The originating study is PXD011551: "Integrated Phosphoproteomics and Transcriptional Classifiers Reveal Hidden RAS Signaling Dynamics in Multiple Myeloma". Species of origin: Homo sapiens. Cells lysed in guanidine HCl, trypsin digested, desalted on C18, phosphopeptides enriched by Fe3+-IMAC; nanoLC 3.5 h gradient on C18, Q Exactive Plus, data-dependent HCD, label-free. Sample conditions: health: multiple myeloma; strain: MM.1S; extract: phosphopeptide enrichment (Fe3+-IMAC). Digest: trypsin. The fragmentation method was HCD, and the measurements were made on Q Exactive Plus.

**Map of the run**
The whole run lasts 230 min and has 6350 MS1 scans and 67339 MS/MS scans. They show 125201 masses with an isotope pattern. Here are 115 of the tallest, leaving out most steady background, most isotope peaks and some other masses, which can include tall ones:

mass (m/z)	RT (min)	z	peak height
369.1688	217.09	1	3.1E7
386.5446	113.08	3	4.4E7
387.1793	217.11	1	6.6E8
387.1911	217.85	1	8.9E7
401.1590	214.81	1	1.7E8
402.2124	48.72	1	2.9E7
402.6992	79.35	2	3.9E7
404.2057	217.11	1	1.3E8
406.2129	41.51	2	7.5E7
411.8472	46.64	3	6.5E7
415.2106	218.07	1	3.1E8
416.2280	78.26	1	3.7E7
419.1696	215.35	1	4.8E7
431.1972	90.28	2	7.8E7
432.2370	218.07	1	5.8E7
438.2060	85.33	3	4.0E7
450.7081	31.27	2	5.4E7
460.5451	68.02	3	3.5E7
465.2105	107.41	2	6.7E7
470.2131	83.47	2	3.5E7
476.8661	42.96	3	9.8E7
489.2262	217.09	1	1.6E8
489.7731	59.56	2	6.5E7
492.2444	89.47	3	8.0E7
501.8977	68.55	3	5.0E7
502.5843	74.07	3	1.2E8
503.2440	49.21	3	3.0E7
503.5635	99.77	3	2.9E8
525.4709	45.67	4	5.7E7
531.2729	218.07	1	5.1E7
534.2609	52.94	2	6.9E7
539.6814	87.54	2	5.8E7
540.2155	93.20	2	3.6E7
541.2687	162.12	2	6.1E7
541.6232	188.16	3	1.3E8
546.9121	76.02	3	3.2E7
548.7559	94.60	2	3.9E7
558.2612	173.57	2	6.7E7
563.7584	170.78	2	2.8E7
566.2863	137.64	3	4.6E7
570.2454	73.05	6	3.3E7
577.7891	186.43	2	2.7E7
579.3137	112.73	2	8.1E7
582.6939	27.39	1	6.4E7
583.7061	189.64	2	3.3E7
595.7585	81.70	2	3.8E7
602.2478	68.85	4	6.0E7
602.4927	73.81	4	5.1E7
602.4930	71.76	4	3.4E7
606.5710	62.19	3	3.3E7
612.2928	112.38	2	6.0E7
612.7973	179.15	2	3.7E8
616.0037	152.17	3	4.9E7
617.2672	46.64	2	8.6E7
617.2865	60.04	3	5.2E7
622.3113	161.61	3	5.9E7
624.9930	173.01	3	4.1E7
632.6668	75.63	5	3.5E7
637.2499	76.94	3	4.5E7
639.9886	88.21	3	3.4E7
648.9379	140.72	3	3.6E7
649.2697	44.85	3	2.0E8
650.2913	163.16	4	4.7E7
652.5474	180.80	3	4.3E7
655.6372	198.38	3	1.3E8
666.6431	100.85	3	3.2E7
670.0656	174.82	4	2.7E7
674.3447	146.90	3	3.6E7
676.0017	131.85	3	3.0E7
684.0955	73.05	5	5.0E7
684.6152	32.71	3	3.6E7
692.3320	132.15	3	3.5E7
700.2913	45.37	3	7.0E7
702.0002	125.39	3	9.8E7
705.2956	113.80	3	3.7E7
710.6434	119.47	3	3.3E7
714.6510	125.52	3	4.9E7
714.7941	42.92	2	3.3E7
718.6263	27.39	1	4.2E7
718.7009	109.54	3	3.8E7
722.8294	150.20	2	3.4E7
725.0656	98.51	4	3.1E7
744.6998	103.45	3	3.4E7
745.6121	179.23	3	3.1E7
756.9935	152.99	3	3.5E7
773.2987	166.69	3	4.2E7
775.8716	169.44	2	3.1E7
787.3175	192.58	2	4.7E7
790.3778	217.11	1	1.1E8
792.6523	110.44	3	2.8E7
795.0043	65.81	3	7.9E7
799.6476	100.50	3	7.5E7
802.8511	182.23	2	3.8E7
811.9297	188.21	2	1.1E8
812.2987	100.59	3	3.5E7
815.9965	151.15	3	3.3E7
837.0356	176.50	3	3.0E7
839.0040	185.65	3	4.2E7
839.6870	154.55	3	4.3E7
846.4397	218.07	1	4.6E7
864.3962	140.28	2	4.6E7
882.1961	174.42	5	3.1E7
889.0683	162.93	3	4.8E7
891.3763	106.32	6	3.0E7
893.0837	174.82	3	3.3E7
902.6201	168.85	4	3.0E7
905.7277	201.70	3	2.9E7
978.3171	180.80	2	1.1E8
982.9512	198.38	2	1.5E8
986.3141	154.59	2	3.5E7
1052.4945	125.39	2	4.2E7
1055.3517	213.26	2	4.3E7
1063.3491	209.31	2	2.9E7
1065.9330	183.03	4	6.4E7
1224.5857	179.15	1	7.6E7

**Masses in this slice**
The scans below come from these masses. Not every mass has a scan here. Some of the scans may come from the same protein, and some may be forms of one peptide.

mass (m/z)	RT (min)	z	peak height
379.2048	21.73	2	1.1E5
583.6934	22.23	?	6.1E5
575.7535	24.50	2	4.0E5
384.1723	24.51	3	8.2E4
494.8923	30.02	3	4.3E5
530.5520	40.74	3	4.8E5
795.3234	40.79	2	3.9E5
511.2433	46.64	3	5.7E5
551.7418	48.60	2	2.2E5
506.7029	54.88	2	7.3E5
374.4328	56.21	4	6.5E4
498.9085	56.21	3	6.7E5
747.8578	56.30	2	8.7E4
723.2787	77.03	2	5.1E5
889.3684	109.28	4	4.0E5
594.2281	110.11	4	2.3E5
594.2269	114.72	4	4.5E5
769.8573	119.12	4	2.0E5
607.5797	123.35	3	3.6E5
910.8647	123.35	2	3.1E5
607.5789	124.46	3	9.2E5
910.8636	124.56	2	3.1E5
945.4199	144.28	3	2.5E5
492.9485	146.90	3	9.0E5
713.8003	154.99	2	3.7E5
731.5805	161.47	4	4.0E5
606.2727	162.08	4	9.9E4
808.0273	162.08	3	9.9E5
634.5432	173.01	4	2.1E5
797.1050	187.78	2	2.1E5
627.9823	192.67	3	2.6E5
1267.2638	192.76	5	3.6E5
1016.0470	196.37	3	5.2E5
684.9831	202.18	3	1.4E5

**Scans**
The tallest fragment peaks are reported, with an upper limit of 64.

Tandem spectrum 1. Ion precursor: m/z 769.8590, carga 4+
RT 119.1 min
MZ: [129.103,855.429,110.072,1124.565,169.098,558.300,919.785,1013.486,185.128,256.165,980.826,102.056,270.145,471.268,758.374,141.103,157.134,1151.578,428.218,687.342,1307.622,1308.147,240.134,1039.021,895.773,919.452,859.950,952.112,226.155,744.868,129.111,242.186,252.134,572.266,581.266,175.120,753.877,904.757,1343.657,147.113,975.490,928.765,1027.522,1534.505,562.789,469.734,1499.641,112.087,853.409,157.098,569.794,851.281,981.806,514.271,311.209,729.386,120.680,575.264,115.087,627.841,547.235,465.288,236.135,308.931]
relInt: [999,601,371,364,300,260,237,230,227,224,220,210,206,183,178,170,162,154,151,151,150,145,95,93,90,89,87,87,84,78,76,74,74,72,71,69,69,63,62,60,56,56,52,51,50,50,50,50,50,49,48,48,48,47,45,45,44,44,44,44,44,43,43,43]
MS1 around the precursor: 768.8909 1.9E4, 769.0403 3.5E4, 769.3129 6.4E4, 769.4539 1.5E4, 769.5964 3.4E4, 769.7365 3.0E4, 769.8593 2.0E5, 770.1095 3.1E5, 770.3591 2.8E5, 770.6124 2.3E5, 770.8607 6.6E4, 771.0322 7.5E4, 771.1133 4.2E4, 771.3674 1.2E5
Putative peptide: LKS[Phospho]PKRPAS[Phospho]PSS[Phospho]PEHLPATPAESPAQR
Match confidence: 50%
Next best: LKS[Phospho]PKRPAS[Phospho]PS[Phospho]SPEHLPATPAESPAQR (20%); LKS[Phospho]PKRPASPS[Phospho]S[Phospho]PEHLPATPAESPAQR (10%); LKSPKRPAS[Phospho]PS[Phospho]S[Phospho]PEHLPATPAESPAQR (5%); something else (15%)
Positional isomers that this scan does not fully resolve.
Source protein: Sin3 histone deacetylase corepressor complex component SDS3 (SUDS3, Q9H7L9)
What each peak is (best match): 102.056 (E immonium); 110.072 (H immonium); 112.087 (R-17 immonium); 175.120 (y1); 236.135 (y4^2); 242.186 (b2); 252.134 (PAT-18 internal); 270.145 (PAT internal); 311.209 (b3-98); 428.218 (y8^2); 469.734 (y9-18^2); 471.268 (y4); 514.271 (y10^2); 558.300 (y5); 562.789 (y11^2); 687.342 (y6); 758.374 (y7); 855.429 (y8); 1027.522 (y10); 1124.565 (y11)

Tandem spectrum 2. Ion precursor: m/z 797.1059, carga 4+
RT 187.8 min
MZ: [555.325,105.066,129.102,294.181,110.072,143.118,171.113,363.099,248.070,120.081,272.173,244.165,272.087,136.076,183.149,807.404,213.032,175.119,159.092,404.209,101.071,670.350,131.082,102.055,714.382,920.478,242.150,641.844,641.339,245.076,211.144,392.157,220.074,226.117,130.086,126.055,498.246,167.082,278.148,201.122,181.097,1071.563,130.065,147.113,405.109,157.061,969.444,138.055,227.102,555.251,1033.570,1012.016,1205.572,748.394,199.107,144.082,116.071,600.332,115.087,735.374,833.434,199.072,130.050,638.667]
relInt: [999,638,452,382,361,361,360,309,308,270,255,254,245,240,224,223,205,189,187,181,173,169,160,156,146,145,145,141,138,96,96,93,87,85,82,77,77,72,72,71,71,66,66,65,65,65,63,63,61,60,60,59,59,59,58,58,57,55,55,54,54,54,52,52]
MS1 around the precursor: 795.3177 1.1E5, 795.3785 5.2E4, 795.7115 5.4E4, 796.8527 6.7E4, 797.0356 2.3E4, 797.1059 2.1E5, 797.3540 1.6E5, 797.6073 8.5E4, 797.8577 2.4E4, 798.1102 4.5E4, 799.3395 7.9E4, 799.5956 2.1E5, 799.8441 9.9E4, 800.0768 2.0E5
Putative peptide: SC[Carbamidomethyl]DEPLT[Phospho]PPPHS[Phospho]PTSM[Oxidation]LQLIHDPVSPR picked at isotope +1
Match confidence: 50%
Next best: SC[Carbamidomethyl]DEPLT[Phospho]PPPHSPTS[Phospho]M[Oxidation]LQLIHDPVSPR picked at isotope +1 (15%); SC[Carbamidomethyl]DEPLTPPPHS[Phospho]PTS[Phospho]M[Oxidation]LQLIHDPVSPR picked at isotope +1 (10%); SC[Carbamidomethyl]DEPLT[Phospho]PPPHSPT[Phospho]SM[Oxidation]LQLIHDPVSPR picked at isotope +1 (5%); something else (20%)
Positional isomers that this scan does not fully resolve.
Source protein: Lysine-specific demethylase 2A (KDM2A, Q9Y2K7), if the peptide is right
What each peak is (best match): 101.071 (Q immonium); 102.055 (E immonium); 110.072 (H immonium); 175.119 (y1); 220.074 (a2); 248.070 (b2); 272.173 (y2); 363.099 (b3); 392.157 (PLT[Phospho] internal); 404.209 (y7^2); 405.109 (C[Carbamidomethyl]DE internal); 555.325 (y5); 670.350 (y6); 807.404 (y7); 920.478 (y8); 1033.570 (y9)

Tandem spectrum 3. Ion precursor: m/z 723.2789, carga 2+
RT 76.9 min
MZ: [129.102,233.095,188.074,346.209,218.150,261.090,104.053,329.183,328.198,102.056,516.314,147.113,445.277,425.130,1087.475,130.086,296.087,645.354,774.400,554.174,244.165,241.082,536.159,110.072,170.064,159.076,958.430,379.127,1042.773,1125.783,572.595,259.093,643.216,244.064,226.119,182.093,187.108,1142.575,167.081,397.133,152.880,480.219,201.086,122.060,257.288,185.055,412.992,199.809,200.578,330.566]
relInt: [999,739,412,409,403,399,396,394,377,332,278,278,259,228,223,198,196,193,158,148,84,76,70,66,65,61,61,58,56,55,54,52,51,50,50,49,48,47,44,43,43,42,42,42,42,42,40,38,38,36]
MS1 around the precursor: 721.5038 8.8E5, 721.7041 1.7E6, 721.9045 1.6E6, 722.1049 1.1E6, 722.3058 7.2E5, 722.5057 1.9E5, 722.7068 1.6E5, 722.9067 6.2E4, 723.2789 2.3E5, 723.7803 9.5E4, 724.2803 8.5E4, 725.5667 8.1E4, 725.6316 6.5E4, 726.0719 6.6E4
Putative peptide: MEES[Phospho]DEEAVQAK
Match confidence: 99%
Next best: none close
Source protein: Lysine-specific demethylase 2A (KDM2A, Q9Y2K7)
What each peak is: 102.056 (E immonium); 104.053 (M immonium); 129.102 (y1-18); 130.086 (y1-17); 147.113 (y1); 201.086 (EA internal); 218.150 (y2); 233.095 (a2); 241.082 (EE-18 internal); 259.093 (EE internal); 261.090 (b2); 328.198 (y3-18); 329.183 (y3-17); 346.209 (y3); 445.277 (y4); 516.314 (y5); 645.354 (y6); 774.400 (y7)

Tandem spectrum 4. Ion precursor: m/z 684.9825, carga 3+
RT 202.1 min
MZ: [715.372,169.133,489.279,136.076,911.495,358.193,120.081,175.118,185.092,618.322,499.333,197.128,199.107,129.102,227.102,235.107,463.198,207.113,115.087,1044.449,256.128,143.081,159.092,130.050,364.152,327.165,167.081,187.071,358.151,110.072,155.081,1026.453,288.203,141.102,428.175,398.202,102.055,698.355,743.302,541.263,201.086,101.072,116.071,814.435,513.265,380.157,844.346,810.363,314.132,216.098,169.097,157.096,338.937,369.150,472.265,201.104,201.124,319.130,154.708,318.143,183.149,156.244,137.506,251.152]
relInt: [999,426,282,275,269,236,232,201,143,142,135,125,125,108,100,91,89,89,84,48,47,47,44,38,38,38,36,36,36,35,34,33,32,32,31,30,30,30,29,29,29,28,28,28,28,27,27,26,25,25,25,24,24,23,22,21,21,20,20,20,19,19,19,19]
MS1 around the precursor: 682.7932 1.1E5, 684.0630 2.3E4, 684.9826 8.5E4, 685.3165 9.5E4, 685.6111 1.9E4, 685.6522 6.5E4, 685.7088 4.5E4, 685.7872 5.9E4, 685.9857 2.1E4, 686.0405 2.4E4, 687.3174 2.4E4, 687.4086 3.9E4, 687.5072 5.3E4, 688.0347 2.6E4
Putative peptide: YAEYSFTS[Phospho]LPVPESNLR
Match confidence: 60%
Next best: YAEYS[Phospho]FTSLPVPESNLR (25%); YAEYSFT[Phospho]SLPVPESNLR (10%)
Positional isomers that this scan does not fully resolve.
Source protein: Telomere-associated protein RIF1 (RIF1, Q5UIP0)
What each peak is (best match): 102.055 (E immonium); 120.081 (F immonium); 136.076 (Y immonium); 169.133 (PV-28 internal); 175.118 (y1); 197.128 (PV internal); 199.107 (PE-28 internal); 201.086 (AE internal); 207.113 (a2); 227.102 (PE internal); 235.107 (b2); 288.203 (y2); 314.132 (PES internal); 358.193 (y6^2); 364.152 (b3); 428.175 (PESN internal); 489.279 (y4); 541.263 (PESNL internal); 618.322 (y5); 698.355 (y6-17); 715.372 (y6); 743.302 (b6-18); 814.435 (y7); 844.346 (b7-18); 911.495 (y8)

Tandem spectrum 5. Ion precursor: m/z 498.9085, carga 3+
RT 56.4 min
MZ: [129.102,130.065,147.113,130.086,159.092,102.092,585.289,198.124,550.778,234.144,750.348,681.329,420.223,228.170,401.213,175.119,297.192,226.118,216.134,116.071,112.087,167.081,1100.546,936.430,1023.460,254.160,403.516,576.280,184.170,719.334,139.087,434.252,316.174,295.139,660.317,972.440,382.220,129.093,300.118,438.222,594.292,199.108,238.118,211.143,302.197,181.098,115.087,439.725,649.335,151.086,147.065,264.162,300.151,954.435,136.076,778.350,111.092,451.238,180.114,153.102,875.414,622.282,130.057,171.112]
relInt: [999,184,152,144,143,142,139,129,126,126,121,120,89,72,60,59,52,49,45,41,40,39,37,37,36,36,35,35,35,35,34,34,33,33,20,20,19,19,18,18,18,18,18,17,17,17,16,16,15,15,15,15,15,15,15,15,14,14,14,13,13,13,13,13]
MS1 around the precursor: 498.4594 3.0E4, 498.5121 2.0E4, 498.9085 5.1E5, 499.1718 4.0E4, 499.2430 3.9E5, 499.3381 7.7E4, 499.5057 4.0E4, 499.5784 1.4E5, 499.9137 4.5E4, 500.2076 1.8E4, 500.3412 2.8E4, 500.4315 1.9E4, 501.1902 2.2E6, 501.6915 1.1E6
Putative peptide: VKS[Phospho]PQRPSDWSK
Match confidence: 99%
Next best: none close
Source protein: Telomere-associated protein RIF1 (RIF1, Q5UIP0)
What each peak is: 112.087 (R-17 immonium); 129.102 (y1-18); 130.086 (y1-17); 147.113 (y1); 159.092 (W immonium); 211.143 (b2-17); 216.134 (y2-18); 228.170 (b2); 234.144 (y2); 297.192 (b3-98); 300.118 (PSD internal); 382.220 (PQR internal); 420.223 (y3); 438.222 (y7^2); 550.778 (y9^2); 585.289 (y10-98^2); 622.282 (y5); 649.335 (y11-98^2); 681.329 (PQRPSD internal); 719.334 (y6); 1100.546 (y9)

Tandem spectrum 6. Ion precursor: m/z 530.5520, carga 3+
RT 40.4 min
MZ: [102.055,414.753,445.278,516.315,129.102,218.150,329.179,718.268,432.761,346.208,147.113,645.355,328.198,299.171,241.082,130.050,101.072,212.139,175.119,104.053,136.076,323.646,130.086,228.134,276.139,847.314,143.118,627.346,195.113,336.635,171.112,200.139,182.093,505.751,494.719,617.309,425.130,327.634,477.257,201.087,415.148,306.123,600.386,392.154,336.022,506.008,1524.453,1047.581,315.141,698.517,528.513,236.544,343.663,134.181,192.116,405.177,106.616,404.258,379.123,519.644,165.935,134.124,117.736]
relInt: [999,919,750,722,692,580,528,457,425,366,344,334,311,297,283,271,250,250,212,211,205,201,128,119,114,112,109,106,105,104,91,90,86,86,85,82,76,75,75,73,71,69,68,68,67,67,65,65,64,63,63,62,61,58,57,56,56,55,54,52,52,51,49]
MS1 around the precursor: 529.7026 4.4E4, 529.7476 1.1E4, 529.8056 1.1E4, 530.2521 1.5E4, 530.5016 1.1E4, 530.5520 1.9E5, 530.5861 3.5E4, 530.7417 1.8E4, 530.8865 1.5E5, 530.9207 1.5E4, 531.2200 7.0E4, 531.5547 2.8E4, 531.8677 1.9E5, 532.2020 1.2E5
Against scan 3, the neutral mass is about 144.09 Da heavier. Recurring here: that scan's y1, y2, y3, y4, y5 and y6. Moved by the same mass: scan 3's b2 to 405.177 (b3 here).
Putative peptide: KM[Oxidation]EES[Phospho]DEEAVQAK
Match confidence: 99%
Next best: none close
Source protein: Lysine-specific demethylase 2A (KDM2A, Q9Y2K7)
What each peak is: 101.072 (Q immonium); 102.055 (E immonium); 104.053 (M immonium); 129.102 (y1-18); 130.086 (y1-17); 147.113 (y1); 200.139 (y2-18); 212.139 (b2-64); 218.150 (y2); 276.139 (b2); 299.171 (AVQ internal); 328.198 (y3-18); 329.179 (y3-17); 346.208 (y3); 405.177 (b3); 445.278 (y4); 516.315 (y5); 627.346 (y6-18); 645.355 (y6); 718.268 (b6-98); 847.314 (b7-98)

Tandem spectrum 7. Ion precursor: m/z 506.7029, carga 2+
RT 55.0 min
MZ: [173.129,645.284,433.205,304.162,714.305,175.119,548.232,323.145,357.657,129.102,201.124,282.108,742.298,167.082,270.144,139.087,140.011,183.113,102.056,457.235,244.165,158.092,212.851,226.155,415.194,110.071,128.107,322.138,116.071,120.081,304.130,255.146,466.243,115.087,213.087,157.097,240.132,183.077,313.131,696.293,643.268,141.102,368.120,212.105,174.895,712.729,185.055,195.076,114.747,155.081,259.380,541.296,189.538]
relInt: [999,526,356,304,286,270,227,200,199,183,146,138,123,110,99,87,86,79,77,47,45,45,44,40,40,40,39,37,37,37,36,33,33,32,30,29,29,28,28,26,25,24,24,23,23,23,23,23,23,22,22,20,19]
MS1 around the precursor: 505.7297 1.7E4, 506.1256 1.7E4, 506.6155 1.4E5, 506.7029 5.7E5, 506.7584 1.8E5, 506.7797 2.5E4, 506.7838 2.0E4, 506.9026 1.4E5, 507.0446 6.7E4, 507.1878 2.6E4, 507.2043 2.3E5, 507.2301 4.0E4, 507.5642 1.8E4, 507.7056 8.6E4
Putative peptide: SLS[Phospho]PDEER
Match confidence: 99%
Next best: none close
Source protein: Telomere-associated protein RIF1 (RIF1, Q5UIP0)
What each peak is: 102.056 (E immonium); 158.092 (y1-17); 173.129 (a2); 175.119 (y1); 183.113 (b2-18); 201.124 (b2); 213.087 (PD internal); 270.144 (b3-98); 304.162 (y2); 323.145 (y5^2); 357.657 (y6-98^2); 368.120 (b3); 415.194 (y3-18); 433.205 (y3); 548.232 (y4); 645.284 (y5); 714.305 (y6-98)

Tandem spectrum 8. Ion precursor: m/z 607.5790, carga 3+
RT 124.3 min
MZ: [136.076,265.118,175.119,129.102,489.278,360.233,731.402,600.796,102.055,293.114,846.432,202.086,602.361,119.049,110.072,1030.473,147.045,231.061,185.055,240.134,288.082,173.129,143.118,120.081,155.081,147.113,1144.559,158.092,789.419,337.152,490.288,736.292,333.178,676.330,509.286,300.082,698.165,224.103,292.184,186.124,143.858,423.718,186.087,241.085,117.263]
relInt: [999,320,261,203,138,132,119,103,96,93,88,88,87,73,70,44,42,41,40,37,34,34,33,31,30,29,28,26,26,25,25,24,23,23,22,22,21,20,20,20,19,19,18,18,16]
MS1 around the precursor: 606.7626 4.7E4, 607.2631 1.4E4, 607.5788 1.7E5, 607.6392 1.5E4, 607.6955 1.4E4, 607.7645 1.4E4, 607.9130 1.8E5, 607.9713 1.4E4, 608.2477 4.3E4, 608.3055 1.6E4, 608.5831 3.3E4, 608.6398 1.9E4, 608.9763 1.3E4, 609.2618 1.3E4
Putative peptide: YEDDGIS[Phospho]DDEIEGKR
Match confidence: 99%
Next best: none close
Source protein: Lysine-specific demethylase 2A (KDM2A, Q9Y2K7)
What each peak is: 102.055 (E immonium); 136.076 (Y immonium); 158.092 (y1-17); 175.119 (y1); 186.124 (GK internal); 231.061 (DD internal); 265.118 (a2); 288.082 (DDG internal); 293.114 (b2); 360.233 (y3); 423.718 (y7^2); 489.278 (y4); 600.796 (y11-98^2); 602.361 (y5); 731.402 (y6); 846.432 (y7); 1030.473 (y9-98)

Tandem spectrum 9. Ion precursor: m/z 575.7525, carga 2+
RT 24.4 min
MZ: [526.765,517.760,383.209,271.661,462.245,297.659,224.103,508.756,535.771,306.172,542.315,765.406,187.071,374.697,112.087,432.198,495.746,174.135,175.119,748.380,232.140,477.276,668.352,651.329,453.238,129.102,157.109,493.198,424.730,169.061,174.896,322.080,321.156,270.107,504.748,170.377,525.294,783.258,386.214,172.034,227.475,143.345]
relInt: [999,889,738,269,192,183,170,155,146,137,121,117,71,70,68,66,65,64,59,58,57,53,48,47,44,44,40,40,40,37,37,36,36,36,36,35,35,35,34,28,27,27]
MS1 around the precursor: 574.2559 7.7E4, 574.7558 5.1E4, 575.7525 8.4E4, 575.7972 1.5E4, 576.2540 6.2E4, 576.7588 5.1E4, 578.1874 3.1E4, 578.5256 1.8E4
Putative peptide: EGTPGS[Phospho]PGRGR
Match confidence: 99%
Next best: none close
Source protein: AT-rich interactive domain-containing protein 3A (ARID3A, Q99856)
What each peak is: 112.087 (R-17 immonium); 157.109 (y1-18); 169.061 (b2-18); 175.119 (y1); 187.071 (b2); 232.140 (y2); 270.107 (b3-18); 271.661 (y5^2); 306.172 (y6-98^2); 322.080 (PGS[Phospho] internal); 383.209 (y8-98^2); 432.198 (y8^2); 462.245 (y10-98^2); 526.765 (prec-98^2); 542.315 (y5); 668.352 (y7-98); 765.406 (y8-98)

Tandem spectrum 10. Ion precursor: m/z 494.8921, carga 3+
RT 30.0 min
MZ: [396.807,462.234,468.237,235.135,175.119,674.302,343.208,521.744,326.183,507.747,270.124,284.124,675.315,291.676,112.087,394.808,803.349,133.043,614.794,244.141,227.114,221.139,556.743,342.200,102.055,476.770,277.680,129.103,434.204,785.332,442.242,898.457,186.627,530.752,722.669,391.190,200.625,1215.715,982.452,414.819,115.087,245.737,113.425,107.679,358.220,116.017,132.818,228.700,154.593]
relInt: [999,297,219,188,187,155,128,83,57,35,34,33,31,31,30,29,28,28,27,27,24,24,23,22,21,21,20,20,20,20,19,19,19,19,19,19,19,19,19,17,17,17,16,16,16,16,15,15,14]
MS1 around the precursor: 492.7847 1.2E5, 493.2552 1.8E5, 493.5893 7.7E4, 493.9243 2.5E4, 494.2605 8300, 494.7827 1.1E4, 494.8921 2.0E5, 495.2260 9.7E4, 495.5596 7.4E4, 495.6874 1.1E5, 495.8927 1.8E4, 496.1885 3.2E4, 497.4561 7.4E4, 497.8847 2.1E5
Putative peptide: SRRS[Phospho]LEGGGC[Carbamidomethyl]PAR
Match confidence: 98%
Next best: none close
Source protein: FH1/FH2 domain-containing protein 1 (FHOD1, Q9Y613)
What each peak is: 102.055 (E immonium); 112.087 (R-17 immonium); 133.043 (C(cam) immonium); 175.119 (y1); 200.625 (b3^2); 227.114 (b2-17); 235.135 (b4-98^2); 244.141 (b2); 284.124 (b4^2); 291.676 (b5-98^2); 326.183 (y3-17); 343.208 (y3); 462.234 (prec-98^3); 521.744 (b10-98^2); 674.302 (y7); 785.332 (y8-18); 803.349 (y8)

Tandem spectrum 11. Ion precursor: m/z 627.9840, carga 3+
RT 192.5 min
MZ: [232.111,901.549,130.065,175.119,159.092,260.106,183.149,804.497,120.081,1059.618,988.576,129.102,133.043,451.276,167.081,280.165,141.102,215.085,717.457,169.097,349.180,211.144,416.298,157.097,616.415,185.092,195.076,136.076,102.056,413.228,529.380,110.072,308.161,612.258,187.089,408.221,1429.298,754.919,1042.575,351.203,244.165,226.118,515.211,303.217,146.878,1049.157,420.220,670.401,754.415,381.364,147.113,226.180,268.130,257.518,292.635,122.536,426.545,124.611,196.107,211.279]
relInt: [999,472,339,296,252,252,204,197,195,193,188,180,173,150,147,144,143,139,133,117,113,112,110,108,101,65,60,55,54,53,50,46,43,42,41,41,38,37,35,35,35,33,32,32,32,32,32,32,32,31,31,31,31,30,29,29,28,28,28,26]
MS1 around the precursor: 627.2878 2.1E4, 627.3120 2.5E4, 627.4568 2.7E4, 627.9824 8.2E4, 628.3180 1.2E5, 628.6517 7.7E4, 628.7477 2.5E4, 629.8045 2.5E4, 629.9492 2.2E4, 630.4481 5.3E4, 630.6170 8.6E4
Putative peptide: C[Carbamidomethyl]VWS[Phospho]PLASPSTSILKR
Match confidence: 99%
Next best: none close
Source protein: Telomere-associated protein RIF1 (RIF1, Q5UIP0)
What each peak is: 133.043 (a1); 157.097 (SP-28 internal); 159.092 (W immonium); 167.081 (SP-18 internal); 175.119 (y1); 183.149 (PL-28 internal); 185.092 (SP internal); 211.144 (PL internal); 232.111 (a2); 260.106 (b2); 303.217 (y2); 416.298 (y3); 451.276 (y8^2); 515.211 (b4-98); 529.380 (y4); 612.258 (b5-98); 616.415 (y5); 717.457 (y6); 804.497 (y7); 901.549 (y8); 988.576 (y9); 1042.575 (y10-17); 1059.618 (y10)

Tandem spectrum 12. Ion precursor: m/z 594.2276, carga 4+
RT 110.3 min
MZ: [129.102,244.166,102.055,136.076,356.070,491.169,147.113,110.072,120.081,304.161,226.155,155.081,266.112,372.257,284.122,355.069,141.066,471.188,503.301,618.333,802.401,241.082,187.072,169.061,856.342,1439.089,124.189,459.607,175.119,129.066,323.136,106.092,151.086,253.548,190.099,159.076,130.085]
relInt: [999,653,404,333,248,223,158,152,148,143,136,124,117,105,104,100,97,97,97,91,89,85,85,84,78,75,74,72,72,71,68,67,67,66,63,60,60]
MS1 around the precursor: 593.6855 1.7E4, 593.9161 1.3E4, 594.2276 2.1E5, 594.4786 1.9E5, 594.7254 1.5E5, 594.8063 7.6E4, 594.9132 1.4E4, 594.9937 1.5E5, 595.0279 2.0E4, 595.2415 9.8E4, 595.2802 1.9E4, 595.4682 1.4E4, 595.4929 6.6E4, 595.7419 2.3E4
Putative peptide: EGPGEEHFEDM[Oxidation]AS[Phospho]DEDMKPK
Match confidence: 90%
Next best: none close
Source protein: AT-rich interactive domain-containing protein 3A (ARID3A, Q99856)
What each peak is: 102.055 (a1); 110.072 (H immonium); 120.081 (F immonium); 129.102 (y1-18); 130.085 (y1-17); 147.113 (y1); 155.081 (GP internal); 159.076 (a2); 169.061 (b2-18); 187.072 (b2); 226.155 (y2-18); 244.166 (y2); 266.112 (b3-18); 284.122 (b3); 323.136 (b4-18); 372.257 (y3); 503.301 (y4); 618.333 (y5)

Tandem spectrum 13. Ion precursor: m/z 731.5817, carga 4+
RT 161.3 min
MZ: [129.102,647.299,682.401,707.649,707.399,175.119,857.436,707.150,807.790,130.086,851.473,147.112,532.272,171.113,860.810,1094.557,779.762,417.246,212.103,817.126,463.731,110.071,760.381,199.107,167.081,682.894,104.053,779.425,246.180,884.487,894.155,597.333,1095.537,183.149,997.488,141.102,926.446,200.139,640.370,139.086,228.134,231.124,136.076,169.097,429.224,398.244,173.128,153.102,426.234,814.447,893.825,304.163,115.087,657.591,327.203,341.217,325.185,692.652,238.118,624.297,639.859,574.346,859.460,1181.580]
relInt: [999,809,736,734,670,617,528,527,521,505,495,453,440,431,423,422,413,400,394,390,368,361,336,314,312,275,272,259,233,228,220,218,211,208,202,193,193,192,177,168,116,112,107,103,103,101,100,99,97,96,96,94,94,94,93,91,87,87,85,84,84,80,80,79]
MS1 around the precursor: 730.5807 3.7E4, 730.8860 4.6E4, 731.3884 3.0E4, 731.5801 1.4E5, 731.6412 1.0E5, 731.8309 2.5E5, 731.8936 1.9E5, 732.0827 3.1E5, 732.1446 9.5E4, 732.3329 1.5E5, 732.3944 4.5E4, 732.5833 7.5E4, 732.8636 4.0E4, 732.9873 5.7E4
Putative peptide: TPNLVKHS[Phospho]PSEDKMSPAS[Phospho]PIDDIER
Match confidence: 75%
Next best: TPNLVKHSPSEDKMS[Phospho]PAS[Phospho]PIDDIER (15%); TPNLVKHSPS[Phospho]EDKMSPAS[Phospho]PIDDIER (10%)
Positional isomers that this scan does not fully resolve.
Source protein: ELL-associated factor 2 (EAF2, Q96CJ1)
What each peak is (best match): 104.053 (M immonium); 110.071 (H immonium); 171.113 (a2); 175.119 (y1); 199.107 (b2); 304.163 (y2); 325.185 (PNL internal); 327.203 (b6^2); 417.246 (y3); 426.234 (b4); 429.224 (y7^2); 463.731 (y8-98^2); 532.272 (y4); 647.299 (y5); 760.381 (y6); 857.436 (y7); 997.488 (y9-98); 1094.557 (y10-98); 1181.580 (y11-98)

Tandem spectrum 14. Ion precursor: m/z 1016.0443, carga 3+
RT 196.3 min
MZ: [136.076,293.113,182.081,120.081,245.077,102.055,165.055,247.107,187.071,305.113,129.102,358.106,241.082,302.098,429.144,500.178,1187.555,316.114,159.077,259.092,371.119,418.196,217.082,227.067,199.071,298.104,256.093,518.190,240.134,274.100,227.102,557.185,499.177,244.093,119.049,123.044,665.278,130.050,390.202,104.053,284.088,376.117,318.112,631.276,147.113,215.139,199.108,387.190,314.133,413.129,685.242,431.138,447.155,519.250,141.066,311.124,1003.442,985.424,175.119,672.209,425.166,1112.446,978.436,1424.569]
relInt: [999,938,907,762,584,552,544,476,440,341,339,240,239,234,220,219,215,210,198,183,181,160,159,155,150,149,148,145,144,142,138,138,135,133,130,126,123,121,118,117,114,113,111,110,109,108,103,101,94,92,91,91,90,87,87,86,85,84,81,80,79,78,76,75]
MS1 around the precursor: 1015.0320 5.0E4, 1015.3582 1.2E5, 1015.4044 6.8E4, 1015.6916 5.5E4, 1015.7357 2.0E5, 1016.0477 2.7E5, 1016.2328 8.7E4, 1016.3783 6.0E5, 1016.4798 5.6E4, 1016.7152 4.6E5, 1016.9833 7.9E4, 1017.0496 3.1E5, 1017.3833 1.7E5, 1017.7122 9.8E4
Putative peptide: EDMAALEKDYEEVGADS[Phospho]ADGEDEGEEY
Match confidence: 60%
Next best: EDMAALEKDY[Phospho]EEVGADSADGEDEGEEY (30%)
Positional isomers that this scan does not fully resolve.
Source protein: Tubulin alpha-1C chain (TUBA1C, Q9BQE3)
What each peak is (best match): 102.055 (a1); 104.053 (M immonium); 136.076 (Y immonium); 159.077 (AD-28 internal); 182.081 (y1); 187.071 (AD internal); 217.082 (a2); 227.067 (b2-18); 241.082 (EE-18 internal); 244.093 (GAD internal); 245.077 (b2); 259.092 (EE internal); 284.088 (DGE-18 internal); 293.113 (y2-18); 298.104 (EGE-18 internal); 302.098 (DGE internal); 311.124 (y2); 316.114 (EGE internal); 318.112 (DMA internal); 358.106 (b3-18); 376.117 (b3); 429.144 (b4-18); 431.138 (GEDE internal); 447.155 (b4); 500.178 (b5-18); 518.190 (b5); 631.276 (b6); 985.424 (b9-18); 1003.442 (b9)

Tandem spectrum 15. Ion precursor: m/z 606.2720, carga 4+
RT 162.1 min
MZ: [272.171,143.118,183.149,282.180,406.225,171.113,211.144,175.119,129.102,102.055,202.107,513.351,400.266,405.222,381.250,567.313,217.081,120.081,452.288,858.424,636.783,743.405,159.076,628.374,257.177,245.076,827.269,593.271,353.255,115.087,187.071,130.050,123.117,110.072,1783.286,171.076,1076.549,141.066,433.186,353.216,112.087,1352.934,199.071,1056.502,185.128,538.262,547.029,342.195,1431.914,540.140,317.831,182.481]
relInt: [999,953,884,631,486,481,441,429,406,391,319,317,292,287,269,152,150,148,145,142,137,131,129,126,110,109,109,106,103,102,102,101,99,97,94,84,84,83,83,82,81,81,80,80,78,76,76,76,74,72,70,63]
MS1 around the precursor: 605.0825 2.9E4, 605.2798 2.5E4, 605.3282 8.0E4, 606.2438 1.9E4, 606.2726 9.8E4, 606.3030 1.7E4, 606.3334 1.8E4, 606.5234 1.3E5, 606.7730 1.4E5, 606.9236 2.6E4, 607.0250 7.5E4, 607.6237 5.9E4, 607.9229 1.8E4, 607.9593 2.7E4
Putative peptide: AVPIAVADEGESES[Phospho]EDDDLKPR
Match confidence: 85%
Next best: AVPIAVADEGES[Phospho]ESEDDDLKPR (10%)
Positional isomers that this scan does not fully resolve.
Source protein: Ubiquitin carboxyl-terminal hydrolase 20 (USP20, Q9Y2K6)
What each peak is (best match): 102.055 (E immonium); 112.087 (R-17 immonium); 143.118 (a2); 159.076 (AD-28 internal); 171.113 (b2); 175.119 (y1); 183.149 (PI-28 internal); 185.128 (IA internal); 187.071 (AD internal); 199.071 (ES-18 internal); 211.144 (PI internal); 217.081 (ES internal); 245.076 (DE internal); 257.177 (y4^2); 272.171 (y2); 282.180 (PIA internal); 353.255 (a4); 381.250 (b4); 400.266 (y3); 452.288 (b5); 513.351 (y4); 567.313 (PIAVAD internal); 593.271 (y10-98^2); 628.374 (y5); 636.783 (y11-98^2); 743.405 (y6); 858.424 (y7); 1056.502 (y9-98)

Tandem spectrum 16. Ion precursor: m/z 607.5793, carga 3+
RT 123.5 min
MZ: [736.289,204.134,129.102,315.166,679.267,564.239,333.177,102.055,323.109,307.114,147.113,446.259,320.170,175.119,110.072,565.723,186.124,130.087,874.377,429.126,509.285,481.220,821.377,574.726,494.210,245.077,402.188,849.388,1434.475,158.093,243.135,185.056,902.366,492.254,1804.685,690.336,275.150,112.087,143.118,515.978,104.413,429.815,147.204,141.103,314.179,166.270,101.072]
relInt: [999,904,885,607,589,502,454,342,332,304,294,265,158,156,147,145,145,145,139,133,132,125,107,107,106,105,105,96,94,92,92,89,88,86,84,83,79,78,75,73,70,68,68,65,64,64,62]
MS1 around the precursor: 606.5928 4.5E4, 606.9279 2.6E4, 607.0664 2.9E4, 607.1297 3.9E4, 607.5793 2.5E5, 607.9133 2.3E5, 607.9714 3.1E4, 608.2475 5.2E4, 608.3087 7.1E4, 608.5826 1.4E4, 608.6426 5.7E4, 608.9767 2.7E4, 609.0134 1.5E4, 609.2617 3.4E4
Putative peptide: RYEDDGIS[Phospho]DDEIEGK
Match confidence: 99%
Next best: none close
Source protein: Lysine-specific demethylase 2A (KDM2A, Q9Y2K7)
What each peak is: 102.055 (E immonium); 112.087 (R-17 immonium); 129.102 (y1-18); 130.087 (y1-17); 147.113 (y1); 186.124 (y2-18); 204.134 (y2); 243.135 (EI internal); 245.077 (ED internal); 315.166 (y3-18); 320.170 (b2); 333.177 (y3); 446.259 (y4); 564.239 (b4); 574.726 (b10-98^2); 679.267 (b5); 690.336 (y6); 736.289 (b6); 874.377 (y8-98)

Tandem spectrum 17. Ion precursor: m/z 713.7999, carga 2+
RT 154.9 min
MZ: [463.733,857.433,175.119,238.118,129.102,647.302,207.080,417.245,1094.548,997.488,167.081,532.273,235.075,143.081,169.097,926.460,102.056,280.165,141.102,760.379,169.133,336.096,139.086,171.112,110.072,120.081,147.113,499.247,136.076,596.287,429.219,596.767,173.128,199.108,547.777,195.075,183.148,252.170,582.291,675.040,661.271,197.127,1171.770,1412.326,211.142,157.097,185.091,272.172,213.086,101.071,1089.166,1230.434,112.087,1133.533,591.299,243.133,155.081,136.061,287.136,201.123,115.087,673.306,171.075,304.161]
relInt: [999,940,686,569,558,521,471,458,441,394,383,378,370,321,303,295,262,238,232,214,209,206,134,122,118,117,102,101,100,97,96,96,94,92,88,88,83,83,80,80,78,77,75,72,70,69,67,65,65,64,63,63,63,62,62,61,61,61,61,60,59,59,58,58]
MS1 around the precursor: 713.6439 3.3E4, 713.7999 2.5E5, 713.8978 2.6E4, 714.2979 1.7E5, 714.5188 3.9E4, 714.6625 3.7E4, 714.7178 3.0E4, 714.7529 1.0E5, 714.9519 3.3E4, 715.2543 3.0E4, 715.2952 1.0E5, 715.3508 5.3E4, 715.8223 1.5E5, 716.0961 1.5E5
Putative peptide: M[Oxidation]SPAS[Phospho]PIDDIER
Match confidence: 99%
Next best: none close
Source protein: ELL-associated factor 2 (EAF2, Q96CJ1)
What each peak is: 102.056 (E immonium); 112.087 (R-17 immonium); 141.102 (PA-28 internal); 157.097 (SP-28 internal); 167.081 (SP-18 internal); 169.097 (PA internal); 171.075 (b2-64); 175.119 (y1); 185.091 (SP internal); 207.080 (a2); 235.075 (b2); 243.133 (IE internal); 287.136 (y2-17); 304.161 (y2); 336.096 (PAS[Phospho] internal); 417.245 (y3); 429.219 (y7^2); 463.733 (y8-98^2); 499.247 (y9-98^2); 532.273 (y4); 547.777 (y10-98^2); 591.299 (y11-98^2); 596.767 (y10^2); 647.302 (y5); 760.379 (y6); 857.433 (y7); 926.460 (y8-98); 997.488 (y9-98); 1094.548 (y10-98)

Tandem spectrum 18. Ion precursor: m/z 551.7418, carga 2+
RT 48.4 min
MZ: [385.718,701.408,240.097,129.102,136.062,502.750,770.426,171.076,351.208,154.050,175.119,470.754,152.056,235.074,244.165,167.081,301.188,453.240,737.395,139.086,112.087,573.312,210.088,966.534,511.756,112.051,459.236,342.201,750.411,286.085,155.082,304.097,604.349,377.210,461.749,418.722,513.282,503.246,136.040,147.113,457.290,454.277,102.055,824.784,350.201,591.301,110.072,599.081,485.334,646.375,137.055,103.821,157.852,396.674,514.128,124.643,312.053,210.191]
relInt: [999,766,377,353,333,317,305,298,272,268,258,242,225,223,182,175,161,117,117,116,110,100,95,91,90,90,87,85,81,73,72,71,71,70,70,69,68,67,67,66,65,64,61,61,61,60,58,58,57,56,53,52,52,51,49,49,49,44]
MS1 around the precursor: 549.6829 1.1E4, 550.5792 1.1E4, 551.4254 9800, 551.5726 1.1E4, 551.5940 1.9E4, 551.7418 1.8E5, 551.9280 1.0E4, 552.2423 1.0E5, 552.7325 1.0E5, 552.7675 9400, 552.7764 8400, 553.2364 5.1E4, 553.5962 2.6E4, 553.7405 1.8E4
Putative peptide: SM[Oxidation]S[Phospho]PFRGPK
Match confidence: 99%
Next best: none close
Source protein: Membrane-associated tyrosine- and threonine-specific cdc2-inhibitory kinase (PKMYT1, Q99640)
What each peak is: 112.087 (R-17 immonium); 129.102 (y1-18); 147.113 (y1); 155.082 (GP internal); 171.076 (b2-64); 235.074 (b2); 244.165 (y2); 301.188 (y3); 304.097 (b3-98); 351.208 (y6^2); 385.718 (y7-98^2); 457.290 (y4); 459.236 (y8-98^2); 502.750 (prec-98^2); 701.408 (y6); 770.426 (y7-98)

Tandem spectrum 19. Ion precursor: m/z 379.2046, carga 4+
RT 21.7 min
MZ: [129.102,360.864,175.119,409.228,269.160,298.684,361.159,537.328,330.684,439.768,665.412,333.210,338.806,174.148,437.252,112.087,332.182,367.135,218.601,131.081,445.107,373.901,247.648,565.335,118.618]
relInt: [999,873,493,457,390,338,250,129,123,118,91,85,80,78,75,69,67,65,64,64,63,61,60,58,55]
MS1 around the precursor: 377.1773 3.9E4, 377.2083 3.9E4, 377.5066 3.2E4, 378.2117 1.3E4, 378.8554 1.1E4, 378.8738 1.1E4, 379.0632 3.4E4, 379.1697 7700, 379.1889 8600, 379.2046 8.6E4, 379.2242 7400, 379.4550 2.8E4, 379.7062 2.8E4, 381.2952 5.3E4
Putative peptide: KS[Phospho]APATGGVKKPHR
Match confidence: 75%
Next best: KSAPAT[Phospho]GGVKKPHR (20%)
Positional isomers that this scan does not fully resolve.
Source protein: Histone H3.1t (H3-4, Q16695) (or a close relative)
What each peak is (best match): 112.087 (R-17 immonium); 175.119 (y1); 269.160 (b3-98); 333.210 (y5^2); 367.135 (b3); 409.228 (y3); 437.252 (b5-98); 439.768 (y8^2); 537.328 (y4); 565.335 (y11-18^2); 665.412 (y5)

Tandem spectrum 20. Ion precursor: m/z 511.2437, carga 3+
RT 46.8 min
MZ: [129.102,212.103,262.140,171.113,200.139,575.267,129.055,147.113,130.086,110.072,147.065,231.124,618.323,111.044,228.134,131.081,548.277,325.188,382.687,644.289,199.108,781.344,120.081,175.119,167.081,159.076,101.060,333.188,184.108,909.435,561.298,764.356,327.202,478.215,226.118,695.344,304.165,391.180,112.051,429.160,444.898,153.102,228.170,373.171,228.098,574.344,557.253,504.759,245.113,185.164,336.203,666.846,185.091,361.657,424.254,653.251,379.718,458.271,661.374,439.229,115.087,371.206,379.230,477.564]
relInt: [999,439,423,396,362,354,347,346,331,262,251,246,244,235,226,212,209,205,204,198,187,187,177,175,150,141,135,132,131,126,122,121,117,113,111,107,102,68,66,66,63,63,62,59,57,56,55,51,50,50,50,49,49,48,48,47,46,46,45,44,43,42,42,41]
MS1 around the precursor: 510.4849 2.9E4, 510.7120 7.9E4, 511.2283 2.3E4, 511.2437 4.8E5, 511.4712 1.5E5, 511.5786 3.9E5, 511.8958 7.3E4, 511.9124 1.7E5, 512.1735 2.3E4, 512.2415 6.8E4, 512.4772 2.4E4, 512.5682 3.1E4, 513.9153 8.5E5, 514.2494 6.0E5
Putative peptide: TPNLVKHS[Phospho]PSEDK
Match confidence: 99%
Next best: none close
Source protein: ELL-associated factor 2 (EAF2, Q96CJ1)
What each peak is: 110.072 (H immonium); 129.102 (y1-18); 130.086 (y1-17); 147.113 (y1); 171.113 (a2); 199.108 (b2); 245.113 (y2-17); 262.140 (y2); 325.188 (PNL internal); 327.202 (b6^2); 373.171 (y3-18); 391.180 (y3); 424.254 (PNLV internal); 429.160 (PSED internal); 477.564 (y12^3); 478.215 (y4); 504.759 (y9-98^2); 557.253 (y5-18); 561.298 (y10-98^2); 575.267 (y5); 618.323 (y11-98^2); 644.289 (y6-98); 666.846 (y12-98^2); 781.344 (y7-98); 909.435 (y8-98)

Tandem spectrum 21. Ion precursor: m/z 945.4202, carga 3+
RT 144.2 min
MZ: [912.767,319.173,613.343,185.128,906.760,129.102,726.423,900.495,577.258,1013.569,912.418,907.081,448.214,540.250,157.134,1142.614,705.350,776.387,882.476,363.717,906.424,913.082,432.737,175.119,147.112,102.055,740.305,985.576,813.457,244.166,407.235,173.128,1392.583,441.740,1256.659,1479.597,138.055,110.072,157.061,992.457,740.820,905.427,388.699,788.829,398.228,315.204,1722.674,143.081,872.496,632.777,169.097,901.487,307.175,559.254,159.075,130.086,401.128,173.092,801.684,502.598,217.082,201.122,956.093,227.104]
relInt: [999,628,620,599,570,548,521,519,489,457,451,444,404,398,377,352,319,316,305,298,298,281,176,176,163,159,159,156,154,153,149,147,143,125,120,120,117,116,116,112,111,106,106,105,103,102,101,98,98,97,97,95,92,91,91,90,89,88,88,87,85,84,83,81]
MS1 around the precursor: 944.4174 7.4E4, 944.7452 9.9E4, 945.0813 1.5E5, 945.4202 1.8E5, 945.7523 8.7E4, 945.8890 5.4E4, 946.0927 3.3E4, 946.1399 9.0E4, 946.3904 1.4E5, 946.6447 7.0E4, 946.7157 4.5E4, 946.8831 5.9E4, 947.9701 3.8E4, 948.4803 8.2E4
Putative peptide: RASQGLLSSIENSES[Phospho]DSSEAKEEGSR picked at isotope +1
Match confidence: 45%
Next best: RASQGLLSSIENS[Phospho]ESDSSEAKEEGSR picked at isotope +1 (35%); RASQGLLSSIENSESDS[Phospho]SEAKEEGSR picked at isotope +1 (10%)
Positional isomers that this scan does not fully resolve.
Source protein: Telomere-associated protein RIF1 (RIF1, Q5UIP0)
What each peak is (best match): 102.055 (E immonium); 159.075 (AS internal); 173.128 (LS-28 internal); 175.119 (y1); 201.122 (LS internal); 217.082 (SE internal); 307.175 (b6^2); 319.173 (y3); 363.717 (b7^2); 388.699 (y7^2); 398.228 (b8-18^2); 407.235 (b8^2); 441.740 (b9-18^2); 448.214 (y4); 540.250 (y10^2); 559.254 (y5-18); 577.258 (y5); 613.343 (b6); 705.350 (y6); 726.423 (b7); 740.305 (y14-98^2); 776.387 (y7); 813.457 (b8); 872.496 (a9); 882.476 (b9-18); 900.495 (b9); 905.427 (y8); 906.424 (y8 M+1); 912.418 (prec-98^3); 985.576 (a10); 992.457 (y9); 1013.569 (b10); 1142.614 (b11); 1256.659 (b12); 1392.583 (y13-98); 1479.597 (y14-98); 1722.674 (y16-98)

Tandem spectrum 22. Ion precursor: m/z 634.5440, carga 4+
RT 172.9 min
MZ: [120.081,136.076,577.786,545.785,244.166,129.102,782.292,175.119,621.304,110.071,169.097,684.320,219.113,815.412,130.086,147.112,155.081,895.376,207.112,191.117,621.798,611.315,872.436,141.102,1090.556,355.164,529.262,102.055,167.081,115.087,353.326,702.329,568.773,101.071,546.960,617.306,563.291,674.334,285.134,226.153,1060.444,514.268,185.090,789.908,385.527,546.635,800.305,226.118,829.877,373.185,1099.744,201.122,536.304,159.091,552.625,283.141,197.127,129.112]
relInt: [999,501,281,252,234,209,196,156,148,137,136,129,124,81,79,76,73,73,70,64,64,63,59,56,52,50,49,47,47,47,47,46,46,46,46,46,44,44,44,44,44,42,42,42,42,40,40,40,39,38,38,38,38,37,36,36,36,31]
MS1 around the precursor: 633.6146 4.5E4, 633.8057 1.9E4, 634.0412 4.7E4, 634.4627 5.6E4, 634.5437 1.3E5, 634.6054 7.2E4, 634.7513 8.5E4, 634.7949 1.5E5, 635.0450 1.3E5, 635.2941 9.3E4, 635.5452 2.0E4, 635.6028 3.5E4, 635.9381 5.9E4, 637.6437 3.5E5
Putative peptide: RQS[Phospho]FGGSLFAYSPGGAHGM[Oxidation]LSSPK
Match confidence: 70%
Next best: RQSFGGS[Phospho]LFAYSPGGAHGM[Oxidation]LSSPK (15%)
Positional isomers that this scan does not fully resolve.
Source protein: AT-rich interactive domain-containing protein 3A (ARID3A, Q99856)
What each peak is (best match): 101.071 (Q immonium); 110.071 (H immonium); 120.081 (F immonium); 129.102 (y1-18); 129.112 (a1); 130.086 (y1-17); 136.076 (Y immonium); 147.112 (y1); 155.081 (PG internal); 167.081 (SP-18 internal); 185.090 (SP internal); 191.117 (FA-28 internal); 201.122 (SL internal); 219.113 (FA internal); 226.153 (y2-18); 244.166 (y2); 283.141 (PGGA internal); 385.527 (y12^3); 529.262 (y11^2); 545.785 (y12-64^2); 568.773 (y12-18^2); 577.786 (y12^2); 621.304 (y13^2); 702.329 (b7-98); 782.292 (b7-18); 800.305 (b7); 815.412 (b8-98); 872.436 (y8); 895.376 (b8-18); 1060.444 (b9)

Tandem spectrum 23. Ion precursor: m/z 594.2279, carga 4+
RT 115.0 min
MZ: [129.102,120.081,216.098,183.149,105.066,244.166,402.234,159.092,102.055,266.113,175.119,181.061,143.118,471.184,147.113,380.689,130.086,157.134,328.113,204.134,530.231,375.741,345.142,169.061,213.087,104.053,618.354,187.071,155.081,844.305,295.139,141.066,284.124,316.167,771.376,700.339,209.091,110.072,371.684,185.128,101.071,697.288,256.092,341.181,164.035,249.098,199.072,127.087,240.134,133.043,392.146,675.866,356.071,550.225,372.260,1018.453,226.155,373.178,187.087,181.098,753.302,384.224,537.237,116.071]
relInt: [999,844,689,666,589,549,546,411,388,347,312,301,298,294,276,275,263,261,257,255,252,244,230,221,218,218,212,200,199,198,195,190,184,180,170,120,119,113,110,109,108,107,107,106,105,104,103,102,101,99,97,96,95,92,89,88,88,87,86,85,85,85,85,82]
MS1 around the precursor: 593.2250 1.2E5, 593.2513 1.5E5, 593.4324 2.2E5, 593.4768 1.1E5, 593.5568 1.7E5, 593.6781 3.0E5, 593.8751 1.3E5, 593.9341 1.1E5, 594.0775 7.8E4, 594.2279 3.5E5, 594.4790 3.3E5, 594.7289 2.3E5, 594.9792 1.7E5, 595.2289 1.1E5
The same precursor as scan 12, but 5 min later. A modification may sit on another residue here, which would move the fragments between the two sites. Recurring here: that scan's b2, b3, y1, y2 and y3.
Putative peptide: EGPGEEHFEDMAS[Phospho]DEDM[Oxidation]KPK
Match confidence: 75%
Next best: EGPGEEHFEDM[Oxidation]AS[Phospho]DEDMKPK (10%)
Positional isomers that this scan does not fully resolve.
Source protein: AT-rich interactive domain-containing protein 3A (ARID3A, Q99856)
What each peak is (best match): 102.055 (a1); 104.053 (M immonium); 110.072 (H immonium); 120.081 (F immonium); 129.102 (y1-18); 130.086 (y1-17); 147.113 (y1); 169.061 (b2-18); 187.071 (b2); 226.155 (y2-18); 244.166 (y2); 266.113 (b3-18); 284.124 (b3); 372.260 (y3); 373.178 (y6-18^2); 392.146 (FED internal); 550.225 (PGEEH internal); 697.288 (y12-98^2); 1018.453 (y9-98)

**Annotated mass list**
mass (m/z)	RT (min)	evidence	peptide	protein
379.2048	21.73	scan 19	KS[Phospho]APATGGVKKPHR (site uncertain)	H3-4 (or a close relative)
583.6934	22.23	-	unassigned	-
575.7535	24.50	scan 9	EGTPGS[Phospho]PGRGR	ARID3A
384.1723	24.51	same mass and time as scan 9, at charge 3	EGTPGS[Phospho]PGRGR	ARID3A
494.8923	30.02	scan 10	SRRS[Phospho]LEGGGC[Carbamidomethyl]PAR	FHOD1
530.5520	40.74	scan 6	KM[Oxidation]EES[Phospho]DEEAVQAK	KDM2A
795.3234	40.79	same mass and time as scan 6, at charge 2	KM[Oxidation]EES[Phospho]DEEAVQAK	KDM2A
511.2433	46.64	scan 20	TPNLVKHS[Phospho]PSEDK	EAF2
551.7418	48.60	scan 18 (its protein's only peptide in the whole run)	SM[Oxidation]S[Phospho]PFRGPK	PKMYT1 (rests on one peptide)
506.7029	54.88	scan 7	SLS[Phospho]PDEER	RIF1
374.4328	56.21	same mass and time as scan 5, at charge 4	VKS[Phospho]PQRPSDWSK	RIF1
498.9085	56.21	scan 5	VKS[Phospho]PQRPSDWSK	RIF1
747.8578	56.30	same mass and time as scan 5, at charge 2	VKS[Phospho]PQRPSDWSK	RIF1
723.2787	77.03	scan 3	MEES[Phospho]DEEAVQAK	KDM2A
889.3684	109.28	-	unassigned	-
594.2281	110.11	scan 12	EGPGEEHFEDM[Oxidation]AS[Phospho]DEDMKPK	ARID3A
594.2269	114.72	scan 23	EGPGEEHFEDMAS[Phospho]DEDM[Oxidation]KPK (site uncertain)	ARID3A
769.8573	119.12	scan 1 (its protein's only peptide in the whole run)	LKS[Phospho]PKRPAS[Phospho]PSS[Phospho]PEHLPATPAESPAQR (site uncertain)	SUDS3 (rests on one peptide)
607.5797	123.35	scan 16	RYEDDGIS[Phospho]DDEIEGK	KDM2A
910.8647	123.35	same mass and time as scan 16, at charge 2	RYEDDGIS[Phospho]DDEIEGK	KDM2A
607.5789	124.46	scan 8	YEDDGIS[Phospho]DDEIEGKR	KDM2A
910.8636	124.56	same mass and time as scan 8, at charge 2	YEDDGIS[Phospho]DDEIEGKR	KDM2A
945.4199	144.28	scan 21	RASQGLLSSIENSES[Phospho]DSSEAKEEGSR picked at isotope +1 (site uncertain)	RIF1
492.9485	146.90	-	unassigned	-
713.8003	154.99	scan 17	M[Oxidation]SPAS[Phospho]PIDDIER	EAF2
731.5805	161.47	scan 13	TPNLVKHS[Phospho]PSEDKMSPAS[Phospho]PIDDIER (site uncertain)	EAF2
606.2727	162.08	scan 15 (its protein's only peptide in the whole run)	AVPIAVADEGESES[Phospho]EDDDLKPR (site uncertain)	USP20 (rests on one peptide)
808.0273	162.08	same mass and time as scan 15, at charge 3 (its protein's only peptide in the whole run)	AVPIAVADEGESES[Phospho]EDDDLKPR (site uncertain)	USP20 (rests on one peptide)
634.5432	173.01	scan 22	RQS[Phospho]FGGSLFAYSPGGAHGM[Oxidation]LSSPK (site uncertain)	ARID3A
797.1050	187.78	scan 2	SC[Carbamidomethyl]DEPLT[Phospho]PPPHS[Phospho]PTSM[Oxidation]LQLIHDPVSPR picked at isotope +1 (uncertain)	KDM2A, if the peptide is right
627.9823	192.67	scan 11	C[Carbamidomethyl]VWS[Phospho]PLASPSTSILKR	RIF1
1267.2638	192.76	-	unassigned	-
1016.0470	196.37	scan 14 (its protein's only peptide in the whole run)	EDMAALEKDYEEVGADS[Phospho]ADGEDEGEEY (site uncertain)	TUBA1C (rests on one peptide)
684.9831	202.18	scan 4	YAEYSFTS[Phospho]LPVPESNLR (site uncertain)	RIF1

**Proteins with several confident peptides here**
- Scans 3, 6, 8 and 16: 4 peptides of Lysine-specific demethylase 2A (KDM2A, Q9Y2K7). These scans cover residues 21-36 and 688-700 of its 1162 residues. Scan 2 may belong here too.
- Scans 4, 5, 7, 11 and 21: 5 peptides of Telomere-associated protein RIF1 (RIF1, Q5UIP0). These scans cover residues 780-791, 1540-1565, 1659-1675, 2169-2184 and 2391-2398 of its 2472 residues.
- Scans 9, 12, 22 and 23: 3 peptides of AT-rich interactive domain-containing protein 3A (ARID3A, Q99856). These scans cover residues 96-126 and 351-374 of its 593 residues.
- Scans 13, 17 and 20: 3 peptides of ELL-associated factor 2 (EAF2, Q96CJ1). These scans cover residues 137-161 of its 260 residues.